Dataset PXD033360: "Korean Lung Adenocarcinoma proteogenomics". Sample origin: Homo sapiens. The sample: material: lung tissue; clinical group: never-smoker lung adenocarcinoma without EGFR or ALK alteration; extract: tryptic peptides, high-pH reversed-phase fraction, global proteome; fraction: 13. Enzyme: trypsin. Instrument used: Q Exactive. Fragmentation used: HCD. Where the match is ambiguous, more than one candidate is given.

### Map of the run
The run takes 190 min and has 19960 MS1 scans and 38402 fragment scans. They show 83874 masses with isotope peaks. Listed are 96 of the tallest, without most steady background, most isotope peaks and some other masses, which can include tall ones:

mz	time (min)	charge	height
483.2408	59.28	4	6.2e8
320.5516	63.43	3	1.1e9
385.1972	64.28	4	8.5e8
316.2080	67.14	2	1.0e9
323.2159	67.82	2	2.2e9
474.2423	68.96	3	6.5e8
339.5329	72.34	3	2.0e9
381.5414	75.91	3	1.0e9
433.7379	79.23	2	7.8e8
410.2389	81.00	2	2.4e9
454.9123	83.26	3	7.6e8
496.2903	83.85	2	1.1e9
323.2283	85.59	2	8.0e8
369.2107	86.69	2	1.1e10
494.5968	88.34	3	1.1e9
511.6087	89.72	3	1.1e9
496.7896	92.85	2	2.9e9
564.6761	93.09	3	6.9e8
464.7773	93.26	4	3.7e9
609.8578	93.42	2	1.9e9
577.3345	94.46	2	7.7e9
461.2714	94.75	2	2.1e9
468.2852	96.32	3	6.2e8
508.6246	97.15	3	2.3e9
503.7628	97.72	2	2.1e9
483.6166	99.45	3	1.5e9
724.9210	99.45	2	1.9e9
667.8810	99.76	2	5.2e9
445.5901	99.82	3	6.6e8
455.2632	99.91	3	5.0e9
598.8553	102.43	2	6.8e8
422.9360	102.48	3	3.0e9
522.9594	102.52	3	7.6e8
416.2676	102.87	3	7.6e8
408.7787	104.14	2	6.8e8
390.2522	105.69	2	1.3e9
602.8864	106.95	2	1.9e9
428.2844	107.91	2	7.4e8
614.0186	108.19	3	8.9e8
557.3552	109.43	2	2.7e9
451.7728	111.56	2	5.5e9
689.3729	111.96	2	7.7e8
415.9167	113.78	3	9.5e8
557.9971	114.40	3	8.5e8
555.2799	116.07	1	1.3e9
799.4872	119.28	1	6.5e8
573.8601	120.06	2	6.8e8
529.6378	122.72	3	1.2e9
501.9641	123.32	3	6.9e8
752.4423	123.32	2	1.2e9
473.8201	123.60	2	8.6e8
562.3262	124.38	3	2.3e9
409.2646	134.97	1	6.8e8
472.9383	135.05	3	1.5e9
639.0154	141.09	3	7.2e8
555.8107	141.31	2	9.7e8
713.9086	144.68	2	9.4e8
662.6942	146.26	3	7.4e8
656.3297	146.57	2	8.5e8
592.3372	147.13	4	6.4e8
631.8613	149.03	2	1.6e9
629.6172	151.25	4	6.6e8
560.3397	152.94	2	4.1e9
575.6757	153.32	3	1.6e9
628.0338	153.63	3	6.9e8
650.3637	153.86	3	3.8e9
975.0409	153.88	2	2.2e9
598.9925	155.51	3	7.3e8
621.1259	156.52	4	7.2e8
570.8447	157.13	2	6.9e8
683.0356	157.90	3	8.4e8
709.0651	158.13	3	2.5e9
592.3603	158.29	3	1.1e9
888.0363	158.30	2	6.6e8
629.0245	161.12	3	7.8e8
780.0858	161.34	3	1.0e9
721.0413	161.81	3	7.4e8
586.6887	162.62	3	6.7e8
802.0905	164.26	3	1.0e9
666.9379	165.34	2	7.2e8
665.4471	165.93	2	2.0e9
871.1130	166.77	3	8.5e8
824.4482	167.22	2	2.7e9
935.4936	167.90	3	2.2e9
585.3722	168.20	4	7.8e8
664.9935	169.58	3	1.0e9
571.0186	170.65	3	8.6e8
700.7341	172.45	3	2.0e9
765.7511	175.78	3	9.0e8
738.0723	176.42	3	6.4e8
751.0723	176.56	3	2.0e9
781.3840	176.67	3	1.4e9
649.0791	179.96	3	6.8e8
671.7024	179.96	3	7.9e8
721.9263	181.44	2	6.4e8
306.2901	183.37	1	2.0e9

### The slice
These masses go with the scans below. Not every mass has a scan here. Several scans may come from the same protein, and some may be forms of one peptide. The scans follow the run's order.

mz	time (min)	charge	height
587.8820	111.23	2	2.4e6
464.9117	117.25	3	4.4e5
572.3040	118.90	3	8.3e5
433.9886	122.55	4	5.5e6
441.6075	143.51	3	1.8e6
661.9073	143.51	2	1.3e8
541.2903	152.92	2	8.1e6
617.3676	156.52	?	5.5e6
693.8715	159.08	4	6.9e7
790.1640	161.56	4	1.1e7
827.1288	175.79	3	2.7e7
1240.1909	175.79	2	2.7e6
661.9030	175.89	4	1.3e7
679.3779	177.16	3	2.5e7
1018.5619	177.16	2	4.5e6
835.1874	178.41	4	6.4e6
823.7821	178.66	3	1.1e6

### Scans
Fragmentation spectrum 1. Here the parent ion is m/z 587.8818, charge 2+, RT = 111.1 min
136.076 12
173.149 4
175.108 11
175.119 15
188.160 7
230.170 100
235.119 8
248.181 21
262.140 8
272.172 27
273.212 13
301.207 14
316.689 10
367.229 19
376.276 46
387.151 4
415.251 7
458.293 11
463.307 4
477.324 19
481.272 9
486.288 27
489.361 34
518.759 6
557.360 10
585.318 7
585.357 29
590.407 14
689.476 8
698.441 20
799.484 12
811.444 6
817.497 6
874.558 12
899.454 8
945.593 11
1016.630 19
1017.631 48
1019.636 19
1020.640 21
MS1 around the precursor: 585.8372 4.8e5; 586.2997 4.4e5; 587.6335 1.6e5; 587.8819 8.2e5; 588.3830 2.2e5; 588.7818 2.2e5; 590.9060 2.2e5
Candidate: [TMT6plex]-AGGAVLTK[TMT6plex] 98%
Protein: All-trans-retinol 13,14-reductase (RETSAT, Q6NUM9)
Identified fragments:
136.076 12 n/a
173.149 4 n/a
175.108 11 n/a
175.119 15 n/a
188.160 7 n/a
230.170 100 intact tag
235.119 8 n/a
248.181 21 n/a
262.140 8 n/a
272.172 27 n/a
273.212 13 a(1)
301.207 14 b(1)
316.689 10 n/a
367.229 19 n/a
376.276 46 y(1)
387.151 4 n/a
415.251 7 b(3)
458.293 11 a(4)
463.307 4 n/a
477.324 19 y(2)
481.272 9 n/a
486.288 27 b(4)
489.361 34 n/a
518.759 6 n/a
557.360 10 a(5)
585.318 7 n/a
585.357 29 b(5)
590.407 14 y(3)
689.476 8 y(4)
698.441 20 b(6)
799.484 12 b(7)
811.444 6 n/a
817.497 6 n/a
874.558 12 y(7)
899.454 8 n/a
945.593 11 n/a
1016.630 19 n/a
1017.631 48 n/a
1019.636 19 n/a
1020.640 21 n/a

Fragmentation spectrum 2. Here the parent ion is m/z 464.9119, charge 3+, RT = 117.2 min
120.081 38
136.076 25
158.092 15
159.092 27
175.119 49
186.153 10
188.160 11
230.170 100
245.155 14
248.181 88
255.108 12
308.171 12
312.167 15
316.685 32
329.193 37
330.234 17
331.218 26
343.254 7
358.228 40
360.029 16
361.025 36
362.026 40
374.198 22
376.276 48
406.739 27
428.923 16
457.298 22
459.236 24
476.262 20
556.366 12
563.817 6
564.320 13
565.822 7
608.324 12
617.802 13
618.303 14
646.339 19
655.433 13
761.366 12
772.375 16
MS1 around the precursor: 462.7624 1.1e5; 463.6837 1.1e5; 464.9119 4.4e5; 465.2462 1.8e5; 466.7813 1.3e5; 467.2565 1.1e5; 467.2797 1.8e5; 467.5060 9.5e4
Candidate: [TMT6plex]-TWEDRFPGR 99%
Protein: All-trans-retinol 13,14-reductase (RETSAT, Q6NUM9)
Identified fragments:
120.081 38 imm F
136.076 25 n/a
158.092 15 y(1)-NH3
159.092 27 imm W
175.119 49 y(1)
186.153 10 n/a
188.160 11 n/a
230.170 100 intact tag
245.155 14 n/a
248.181 88 n/a
255.108 12 n/a
308.171 12 y(5)-NH3²⁺
312.167 15 y(3)-NH3
316.685 32 y(5)²⁺
329.193 37 y(3)
330.234 17 n/a
331.218 26 b(1)
343.254 7 n/a
358.228 40 n/a
360.029 16 n/a
361.025 36 n/a
362.026 40 n/a
374.198 22 y(6)²⁺
376.276 48 n/a
406.739 27 n/a
428.923 16 n/a
457.298 22 n/a
459.236 24 b(5)²⁺
476.262 20 y(4)
556.366 12 n/a
563.817 6 n/a
564.320 13 n/a
565.822 7 n/a
608.324 12 n/a
617.802 13 n/a
618.303 14 n/a
646.339 19 b(3)
655.433 13 n/a
761.366 12 b(4)
772.375 16 n/a

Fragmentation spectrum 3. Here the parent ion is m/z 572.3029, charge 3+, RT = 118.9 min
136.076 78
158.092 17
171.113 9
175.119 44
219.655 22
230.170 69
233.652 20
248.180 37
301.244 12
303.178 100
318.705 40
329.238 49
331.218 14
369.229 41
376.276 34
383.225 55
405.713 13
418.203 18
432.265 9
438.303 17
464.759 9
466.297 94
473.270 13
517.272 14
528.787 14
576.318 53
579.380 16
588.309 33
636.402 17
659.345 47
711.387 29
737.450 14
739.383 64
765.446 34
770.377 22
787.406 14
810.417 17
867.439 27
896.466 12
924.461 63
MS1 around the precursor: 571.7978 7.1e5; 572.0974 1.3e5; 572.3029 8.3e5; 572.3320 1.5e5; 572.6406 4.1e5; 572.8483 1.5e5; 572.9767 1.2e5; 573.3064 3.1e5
Candidate: [TMT6plex]-VHLGEYQAAVDGAR 90%
Protein: Clathrin heavy chain 1 (CLTC, Q00610)
Identified fragments:
136.076 78 imm Y
158.092 17 y(1)-NH3
171.113 9 int. LG
175.119 44 y(1)
219.655 22 n/a
230.170 69 intact tag
233.652 20 b(2)²⁺
248.180 37 n/a
301.244 12 a(1)
303.178 100 y(3)
318.705 40 b(4)²⁺
329.238 49 b(1)
331.218 14 n/a
369.229 41 n/a
376.276 34 n/a
383.225 55 b(5)²⁺
405.713 13 n/a
418.203 18 y(4)
432.265 9 n/a
438.303 17 a(2)
464.759 9 b(6)²⁺
466.297 94 b(2)
473.270 13 n/a
517.272 14 y(5)
528.787 14 b(7)²⁺
576.318 53 n/a
579.380 16 b(3)
588.309 33 y(6)
636.402 17 b(4)
659.345 47 y(7)
711.387 29 n/a
737.450 14 a(5)
739.383 64 n/a
765.446 34 b(5)
770.377 22 y(8)-NH3
787.406 14 y(8)
810.417 17 n/a
867.439 27 n/a
896.466 12 n/a
924.461 63 n/a

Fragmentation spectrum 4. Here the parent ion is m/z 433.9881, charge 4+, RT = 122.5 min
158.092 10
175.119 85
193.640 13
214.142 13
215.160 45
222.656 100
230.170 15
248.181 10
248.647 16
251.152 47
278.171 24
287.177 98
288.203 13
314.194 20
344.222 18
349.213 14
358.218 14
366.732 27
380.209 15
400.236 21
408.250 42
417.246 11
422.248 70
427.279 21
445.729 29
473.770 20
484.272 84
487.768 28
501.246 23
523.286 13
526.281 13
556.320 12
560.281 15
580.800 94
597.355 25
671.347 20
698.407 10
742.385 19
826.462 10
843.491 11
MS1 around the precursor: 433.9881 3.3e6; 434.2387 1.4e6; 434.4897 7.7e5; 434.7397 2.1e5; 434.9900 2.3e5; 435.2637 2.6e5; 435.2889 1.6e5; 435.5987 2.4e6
Candidate: [TMT6plex]-RDLTQMADELRR 99%
Protein: N-alpha-acetyltransferase 10 (NAA10, P41227)
Identified fragments:
158.092 10 y(1)-NH3
175.119 85 y(1)
193.640 13 b(1)²⁺
214.142 13 y(3)-NH3²⁺
215.160 45 n/a
222.656 100 y(3)²⁺
230.170 15 intact tag
248.181 10 n/a
248.647 16 n/a
251.152 47 b(2)²⁺
278.171 24 y(4)-H2O²⁺
287.177 98 y(4)²⁺
288.203 13 n/a
314.194 20 y(2)-NH3
344.222 18 n/a
349.213 14 b(4)-H2O²⁺
358.218 14 b(4)²⁺
366.732 27 n/a
380.209 15 y(6)²⁺
400.236 21 n/a
408.250 42 n/a
417.246 11 n/a
422.248 70 b(5)²⁺
427.279 21 y(3)-NH3
445.729 29 y(7)²⁺
473.770 20 n/a
484.272 84 b(2)-NH3
487.768 28 b(6)²⁺
501.246 23 y(8)-NH3²⁺
523.286 13 b(7)²⁺
526.281 13 n/a
556.320 12 y(4)-NH3
560.281 15 y(9)²⁺
580.800 94 b(8)²⁺
597.355 25 b(3)-NH3
671.347 20 y(5)-NH3
698.407 10 b(4)-NH3
742.385 19 y(6)-NH3
826.462 10 b(5)-NH3
843.491 11 b(5)

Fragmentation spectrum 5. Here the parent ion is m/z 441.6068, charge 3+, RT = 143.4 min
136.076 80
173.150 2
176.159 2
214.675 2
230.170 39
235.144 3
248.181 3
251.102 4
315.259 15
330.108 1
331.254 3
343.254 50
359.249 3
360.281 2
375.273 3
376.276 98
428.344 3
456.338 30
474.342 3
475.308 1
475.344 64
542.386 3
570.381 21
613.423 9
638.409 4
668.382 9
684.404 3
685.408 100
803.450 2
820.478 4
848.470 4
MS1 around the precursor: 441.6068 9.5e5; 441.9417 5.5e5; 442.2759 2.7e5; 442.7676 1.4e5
Candidate: [TMT6plex]-LINDYVK[TMT6plex] 99%
Protein: Alpha-1-antichymotrypsin (SERPINA3, P01011)
Identified fragments:
136.076 80 imm Y
173.150 2 n/a
176.159 2 n/a
214.675 2 n/a
230.170 39 intact tag
235.144 3 n/a
248.181 3 n/a
251.102 4 n/a
315.259 15 a(1)
330.108 1 n/a
331.254 3 n/a
343.254 50 b(1)
359.249 3 y(1)-NH3
360.281 2 n/a
375.273 3 n/a
376.276 98 y(1)
428.344 3 a(2)
456.338 30 b(2)
474.342 3 n/a
475.308 1 n/a
475.344 64 y(2)
542.386 3 a(3)
570.381 21 b(3)
613.423 9 n/a
638.409 4 y(3)
668.382 9 b(4)-NH3
684.404 3 n/a
685.408 100 b(4)
803.450 2 n/a
820.478 4 a(5)
848.470 4 b(5)

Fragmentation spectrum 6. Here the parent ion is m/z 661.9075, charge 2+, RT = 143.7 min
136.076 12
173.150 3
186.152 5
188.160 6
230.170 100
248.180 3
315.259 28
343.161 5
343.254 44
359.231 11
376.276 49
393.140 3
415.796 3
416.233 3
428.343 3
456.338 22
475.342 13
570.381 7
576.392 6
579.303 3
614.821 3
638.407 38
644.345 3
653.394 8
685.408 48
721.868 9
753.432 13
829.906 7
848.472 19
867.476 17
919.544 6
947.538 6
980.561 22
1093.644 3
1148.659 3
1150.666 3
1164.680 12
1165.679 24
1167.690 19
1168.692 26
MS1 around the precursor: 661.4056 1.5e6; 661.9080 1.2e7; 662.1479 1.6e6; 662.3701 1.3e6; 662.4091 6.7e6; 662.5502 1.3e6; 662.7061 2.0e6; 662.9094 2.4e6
The same neutral mass as scan 5, in a different charge state and at about the same time. Recurring here: that scan's b(1), b(2), b(3), b(4), b(5), y(1), y(2) and y(3).
Candidate: [TMT6plex]-LINDYVK[TMT6plex] 99%
Protein: Alpha-1-antichymotrypsin (SERPINA3, P01011)
Identified fragments:
136.076 12 imm Y
173.150 3 n/a
186.152 5 n/a
188.160 6 n/a
230.170 100 intact tag
248.180 3 n/a
315.259 28 a(1)
343.161 5 int. IND
343.254 44 b(1)
359.231 11 n/a
376.276 49 y(1)
393.140 3 int. NDY
415.796 3 n/a
416.233 3 n/a
428.343 3 a(2)
456.338 22 b(2)
475.342 13 y(2)
570.381 7 b(3)
576.392 6 n/a
579.303 3 n/a
614.821 3 n/a
638.407 38 y(3)
644.345 3 n/a
653.394 8 precursor-NH3²⁺
685.408 48 b(4)
721.868 9 n/a
753.432 13 y(4)
829.906 7 n/a
848.472 19 b(5)
867.476 17 y(5)
919.544 6 a(6)
947.538 6 b(6)
980.561 22 y(6)
1093.644 3 n/a
1148.659 3 n/a
1150.666 3 n/a
1164.680 12 n/a
1165.679 24 n/a
1167.690 19 n/a
1168.692 26 n/a

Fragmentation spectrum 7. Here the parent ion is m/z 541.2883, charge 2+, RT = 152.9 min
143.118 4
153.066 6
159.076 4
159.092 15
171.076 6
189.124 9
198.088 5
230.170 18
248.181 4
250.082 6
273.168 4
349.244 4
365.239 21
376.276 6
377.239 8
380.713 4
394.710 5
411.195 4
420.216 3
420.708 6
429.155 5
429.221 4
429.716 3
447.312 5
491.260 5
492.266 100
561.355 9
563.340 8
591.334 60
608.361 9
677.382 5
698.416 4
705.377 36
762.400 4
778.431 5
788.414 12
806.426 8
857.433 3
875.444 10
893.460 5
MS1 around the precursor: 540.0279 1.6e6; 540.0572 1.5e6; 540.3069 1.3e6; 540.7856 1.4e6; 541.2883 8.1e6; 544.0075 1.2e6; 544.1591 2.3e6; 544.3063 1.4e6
Candidate: [TMT6plex]-FDVNTSAV 99%
Protein: Clathrin heavy chain 1 (CLTC, Q00610)
Identified fragments:
143.118 4 n/a
153.066 6 n/a
159.076 4 int. SA
159.092 15 n/a
171.076 6 n/a
189.124 9 y(2)
198.088 5 n/a
230.170 18 intact tag
248.181 4 n/a
250.082 6 n/a
273.168 4 n/a
349.244 4 a(1)
365.239 21 n/a
376.276 6 n/a
377.239 8 b(1)
380.713 4 n/a
394.710 5 n/a
411.195 4 n/a
420.216 3 n/a
420.708 6 n/a
429.155 5 n/a
429.221 4 n/a
429.716 3 n/a
447.312 5 n/a
491.260 5 n/a
492.266 100 b(2)
561.355 9 n/a
563.340 8 a(3)
591.334 60 b(3)
608.361 9 n/a
677.382 5 a(4)
698.416 4 n/a
705.377 36 b(4)
762.400 4 n/a
778.431 5 a(5)
788.414 12 b(5)-H2O
806.426 8 b(5)
857.433 3 n/a
875.444 10 b(6)-H2O
893.460 5 b(6)

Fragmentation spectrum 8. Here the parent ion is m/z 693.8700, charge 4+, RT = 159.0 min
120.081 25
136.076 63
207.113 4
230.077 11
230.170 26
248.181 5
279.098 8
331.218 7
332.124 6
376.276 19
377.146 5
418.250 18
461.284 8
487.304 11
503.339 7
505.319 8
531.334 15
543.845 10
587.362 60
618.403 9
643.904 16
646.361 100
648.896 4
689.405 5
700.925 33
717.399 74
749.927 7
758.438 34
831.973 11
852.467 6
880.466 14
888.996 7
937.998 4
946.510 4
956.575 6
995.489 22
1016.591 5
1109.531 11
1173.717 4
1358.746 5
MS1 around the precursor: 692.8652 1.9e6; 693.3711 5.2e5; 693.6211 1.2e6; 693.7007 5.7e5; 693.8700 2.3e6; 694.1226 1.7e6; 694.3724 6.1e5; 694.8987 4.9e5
Candidate: [TMT6plex]-TSIDAYDNFDNISLAQRLEK[TMT6plex] isolated at M+1 99%
Protein: Clathrin heavy chain 1 (CLTC, Q00610)
Identified fragments:
120.081 25 imm F
136.076 63 imm Y
207.113 4 n/a
230.077 11 int. DN
230.170 26 intact tag
248.181 5 n/a
279.098 8 int. YD
331.218 7 b(1)
332.124 6 n/a
376.276 19 y(1)
377.146 5 int. DNF
418.250 18 b(2)
461.284 8 n/a
487.304 11 y(6)²⁺
503.339 7 a(3)
505.319 8 y(2)
531.334 15 b(3)
543.845 10 y(7)²⁺
587.362 60 y(8)²⁺
618.403 9 y(3)
643.904 16 y(9)²⁺
646.361 100 b(4)
648.896 4 n/a
689.405 5 a(5)
700.925 33 y(10)²⁺
717.399 74 b(5)
749.927 7 y(11)-NH3²⁺
758.438 34 y(11)²⁺
831.973 11 y(12)²⁺
852.467 6 a(6)
880.466 14 b(6)
888.996 7 y(13)²⁺
937.998 4 y(14)-NH3²⁺
946.510 4 y(14)²⁺
956.575 6 y(6)-NH3
995.489 22 b(7)
1016.591 5 n/a
1109.531 11 b(8)
1173.717 4 y(8)
1358.746 5 n/a

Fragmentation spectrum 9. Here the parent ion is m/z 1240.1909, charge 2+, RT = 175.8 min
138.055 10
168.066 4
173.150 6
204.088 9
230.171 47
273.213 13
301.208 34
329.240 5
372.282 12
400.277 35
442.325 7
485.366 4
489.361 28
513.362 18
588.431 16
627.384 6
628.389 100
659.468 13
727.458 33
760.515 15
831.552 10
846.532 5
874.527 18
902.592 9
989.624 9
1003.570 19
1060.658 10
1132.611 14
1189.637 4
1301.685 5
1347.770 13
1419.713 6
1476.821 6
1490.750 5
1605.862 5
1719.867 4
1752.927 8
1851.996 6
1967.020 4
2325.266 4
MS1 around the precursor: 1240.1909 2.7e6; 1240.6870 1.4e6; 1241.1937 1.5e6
Candidate: [TMT6plex]-AVLDVFEEGTEASAATAVK[TMT6plex]I 99%
Protein: Alpha-1-antichymotrypsin (SERPINA3, P01011)
Identified fragments:
138.055 10 n/a
168.066 4 n/a
173.150 6 n/a
204.088 9 n/a
230.171 47 intact tag
273.213 13 a(1)
301.208 34 b(1)
329.240 5 n/a
372.282 12 a(2)
400.277 35 b(2)
442.325 7 n/a
485.366 4 a(3)
489.361 28 y(2)
513.362 18 b(3)
588.431 16 y(3)
627.384 6 n/a
628.389 100 b(4)
659.468 13 y(4)
727.458 33 b(5)
760.515 15 y(5)
831.552 10 y(6)
846.532 5 a(6)
874.527 18 b(6)
902.592 9 y(7)
989.624 9 y(8)
1003.570 19 b(7)
1060.658 10 y(9)
1132.611 14 b(8)
1189.637 4 b(9)
1301.685 5 n/a
1347.770 13 y(12)
1419.713 6 b(11)
1476.821 6 y(13)
1490.750 5 b(12)
1605.862 5 y(14)
1719.867 4 b(15)
1752.927 8 y(15)
1851.996 6 y(16)
1967.020 4 y(17)
2325.266 4 n/a

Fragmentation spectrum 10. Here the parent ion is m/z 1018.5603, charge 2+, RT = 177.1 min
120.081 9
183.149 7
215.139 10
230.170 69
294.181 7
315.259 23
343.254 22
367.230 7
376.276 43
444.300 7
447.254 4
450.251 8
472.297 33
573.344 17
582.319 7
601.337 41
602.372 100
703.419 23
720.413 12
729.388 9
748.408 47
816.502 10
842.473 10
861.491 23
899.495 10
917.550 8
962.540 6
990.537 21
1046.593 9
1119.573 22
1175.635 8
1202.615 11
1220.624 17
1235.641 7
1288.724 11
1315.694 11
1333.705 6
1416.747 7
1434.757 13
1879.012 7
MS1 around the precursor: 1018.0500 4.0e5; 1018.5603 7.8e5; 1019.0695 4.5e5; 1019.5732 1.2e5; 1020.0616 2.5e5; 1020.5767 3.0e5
Candidate: [TMT6plex]-IEEFLEETLTPEK[TMT6plex] 99%
Protein: Chloride intracellular channel protein 5 (CLIC5, Q9NZA1)
Identified fragments:
120.081 9 imm F
183.149 7 n/a
215.139 10 int. TL
230.170 69 intact tag
294.181 7 n/a
315.259 23 a(1)
343.254 22 b(1)
367.230 7 n/a
376.276 43 y(1)
444.300 7 a(2)
447.254 4 n/a
450.251 8 n/a
472.297 33 b(2)
573.344 17 a(3)
582.319 7 n/a
601.337 41 b(3)
602.372 100 y(3)
703.419 23 y(4)
720.413 12 a(4)
729.388 9 n/a
748.408 47 b(4)
816.502 10 y(5)
842.473 10 n/a
861.491 23 b(5)
899.495 10 n/a
917.550 8 y(6)
962.540 6 a(6)
990.537 21 b(6)
1046.593 9 y(7)
1119.573 22 b(7)
1175.635 8 y(8)
1202.615 11 b(8)-H2O
1220.624 17 b(8)
1235.641 7 n/a
1288.724 11 y(9)
1315.694 11 b(9)-H2O
1333.705 6 b(9)
1416.747 7 b(10)-H2O
1434.757 13 b(10)
1879.012 7 n/a

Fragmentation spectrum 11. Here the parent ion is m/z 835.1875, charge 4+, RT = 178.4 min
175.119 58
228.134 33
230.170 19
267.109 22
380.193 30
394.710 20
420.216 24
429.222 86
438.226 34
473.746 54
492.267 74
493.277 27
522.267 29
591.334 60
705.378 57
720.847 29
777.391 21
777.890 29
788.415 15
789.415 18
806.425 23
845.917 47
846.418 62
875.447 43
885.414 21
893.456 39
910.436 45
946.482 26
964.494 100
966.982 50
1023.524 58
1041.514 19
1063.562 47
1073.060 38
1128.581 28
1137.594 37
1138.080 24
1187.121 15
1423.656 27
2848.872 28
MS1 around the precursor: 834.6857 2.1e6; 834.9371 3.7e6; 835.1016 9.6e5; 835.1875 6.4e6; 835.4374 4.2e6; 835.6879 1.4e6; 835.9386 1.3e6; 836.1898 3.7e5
Candidate: [TMT6plex]-FDVNTSAVQVLIEHIGNLDRAYEFAER isolated at M+2 98%
Protein: Clathrin heavy chain 1 (CLTC, Q00610)
Identified fragments:
175.119 58 y(1)
228.134 33 int. VQ
230.170 19 intact tag
267.109 22 int. EH
380.193 30 int. IEH
394.710 20 n/a
420.216 24 n/a
429.222 86 n/a
438.226 34 n/a
473.746 54 n/a
492.267 74 b(2)
493.277 27 int. LIEH
522.267 29 y(4)
591.334 60 b(3)
705.378 57 b(4)
720.847 29 y(12)²⁺
777.391 21 y(13)²⁺
777.890 29 y(13)²⁺ isotope
788.415 15 b(5)-H2O
789.415 18 b(5)-H2O isotope
806.425 23 b(5)
845.917 47 y(14)²⁺
846.418 62 y(14)²⁺ isotope
875.447 43 b(6)-H2O
885.414 21 y(7)
893.456 39 b(6)
910.436 45 y(15)²⁺
946.482 26 b(7)-H2O
964.494 100 b(7)
966.982 50 y(16)²⁺
1023.524 58 y(17)²⁺
1041.514 19 y(8)
1063.562 47 b(8)
1073.060 38 y(18)²⁺
1128.581 28 y(19)-NH3²⁺
1137.594 37 n/a
1138.080 24 n/a
1187.121 15 n/a
1423.656 27 y(12)-NH3
2848.872 28 n/a

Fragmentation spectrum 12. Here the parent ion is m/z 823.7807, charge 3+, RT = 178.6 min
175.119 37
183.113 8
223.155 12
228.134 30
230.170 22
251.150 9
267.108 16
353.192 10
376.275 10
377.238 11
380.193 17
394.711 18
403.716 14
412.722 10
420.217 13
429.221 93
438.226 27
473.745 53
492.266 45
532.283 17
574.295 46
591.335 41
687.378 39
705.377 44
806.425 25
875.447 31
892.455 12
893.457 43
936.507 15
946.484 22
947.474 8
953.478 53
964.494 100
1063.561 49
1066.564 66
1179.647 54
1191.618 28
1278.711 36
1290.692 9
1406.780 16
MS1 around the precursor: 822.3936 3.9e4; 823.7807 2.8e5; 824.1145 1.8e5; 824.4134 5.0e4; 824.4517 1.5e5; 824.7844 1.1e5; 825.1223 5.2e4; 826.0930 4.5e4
Against scan 7, this peptide measures about 1387.76 Da heavier. The peaks in common include scan 7's b(1), b(2), b(3), b(4), b(5) and b(6).
Candidate: [TMT6plex]-FDVNTSAVQVLIEHIGNLDR 99%
Protein: Clathrin heavy chain 1 (CLTC, Q00610)
Identified fragments:
175.119 37 y(1)
183.113 8 n/a
223.155 12 int. HI-CO
228.134 30 int. VQ
230.170 22 intact tag
251.150 9 int. HI
267.108 16 int. EH
353.192 10 n/a
376.275 10 n/a
377.238 11 b(1)
380.193 17 int. IEH
394.711 18 n/a
403.716 14 y(7)-H2O²⁺
412.722 10 y(7)²⁺
420.217 13 n/a
429.221 93 n/a
438.226 27 n/a
473.745 53 n/a
492.266 45 b(2)
532.283 17 n/a
574.295 46 y(5)
591.335 41 b(3)
687.378 39 y(6)
705.377 44 b(4)
806.425 25 b(5)
875.447 31 b(6)-H2O
892.455 12 n/a
893.457 43 b(6)
936.507 15 n/a
946.484 22 b(7)-H2O
947.474 8 b(7)-NH3
953.478 53 y(8)
964.494 100 b(7)
1063.561 49 b(8)
1066.564 66 y(9)
1179.647 54 y(10)
1191.618 28 b(9)
1278.711 36 y(11)
1290.692 9 b(10)
1406.780 16 y(12)

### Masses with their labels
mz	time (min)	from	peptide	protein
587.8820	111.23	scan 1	[TMT6plex]-AGGAVLTK[TMT6plex]	RETSAT
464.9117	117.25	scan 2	[TMT6plex]-TWEDRFPGR	RETSAT
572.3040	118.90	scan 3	[TMT6plex]-VHLGEYQAAVDGAR	CLTC
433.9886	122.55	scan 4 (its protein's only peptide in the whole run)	[TMT6plex]-RDLTQMADELRR	NAA10 (rests on one peptide)
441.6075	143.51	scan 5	[TMT6plex]-LINDYVK[TMT6plex]	SERPINA3
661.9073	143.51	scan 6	[TMT6plex]-LINDYVK[TMT6plex]	SERPINA3
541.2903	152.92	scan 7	[TMT6plex]-FDVNTSAV	CLTC
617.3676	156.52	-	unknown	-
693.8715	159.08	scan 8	[TMT6plex]-TSIDAYDNFDNISLAQRLEK[TMT6plex] isolated at M+1	CLTC
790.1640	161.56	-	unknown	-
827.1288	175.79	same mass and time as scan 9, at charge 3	[TMT6plex]-AVLDVFEEGTEASAATAVK[TMT6plex]I	SERPINA3
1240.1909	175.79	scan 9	[TMT6plex]-AVLDVFEEGTEASAATAVK[TMT6plex]I	SERPINA3
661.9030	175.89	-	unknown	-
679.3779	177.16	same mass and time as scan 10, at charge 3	[TMT6plex]-IEEFLEETLTPEK[TMT6plex]	CLIC5
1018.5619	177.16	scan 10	[TMT6plex]-IEEFLEETLTPEK[TMT6plex]	CLIC5
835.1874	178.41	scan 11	[TMT6plex]-FDVNTSAVQVLIEHIGNLDRAYEFAER isolated at M+2	CLTC
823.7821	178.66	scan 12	[TMT6plex]-FDVNTSAVQVLIEHIGNLDR	CLTC

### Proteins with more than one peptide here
- Scans 1 and 2: 2 peptides of All-trans-retinol 13,14-reductase (RETSAT, Q6NUM9). These scans cover residues 310-317 and 449-457 of its 610 residues.
- Scans 3, 7, 8, 11 and 12: 5 peptides of Clathrin heavy chain 1 (CLTC, Q00610). These scans cover residues 1075-1101, 1232-1245 and 1482-1501 of its 1675 residues.
- Scans 5, 6 and 9: 2 peptides of Alpha-1-antichymotrypsin (SERPINA3, P01011). These scans cover residues 179-185 and 361-380 of its 423 residues.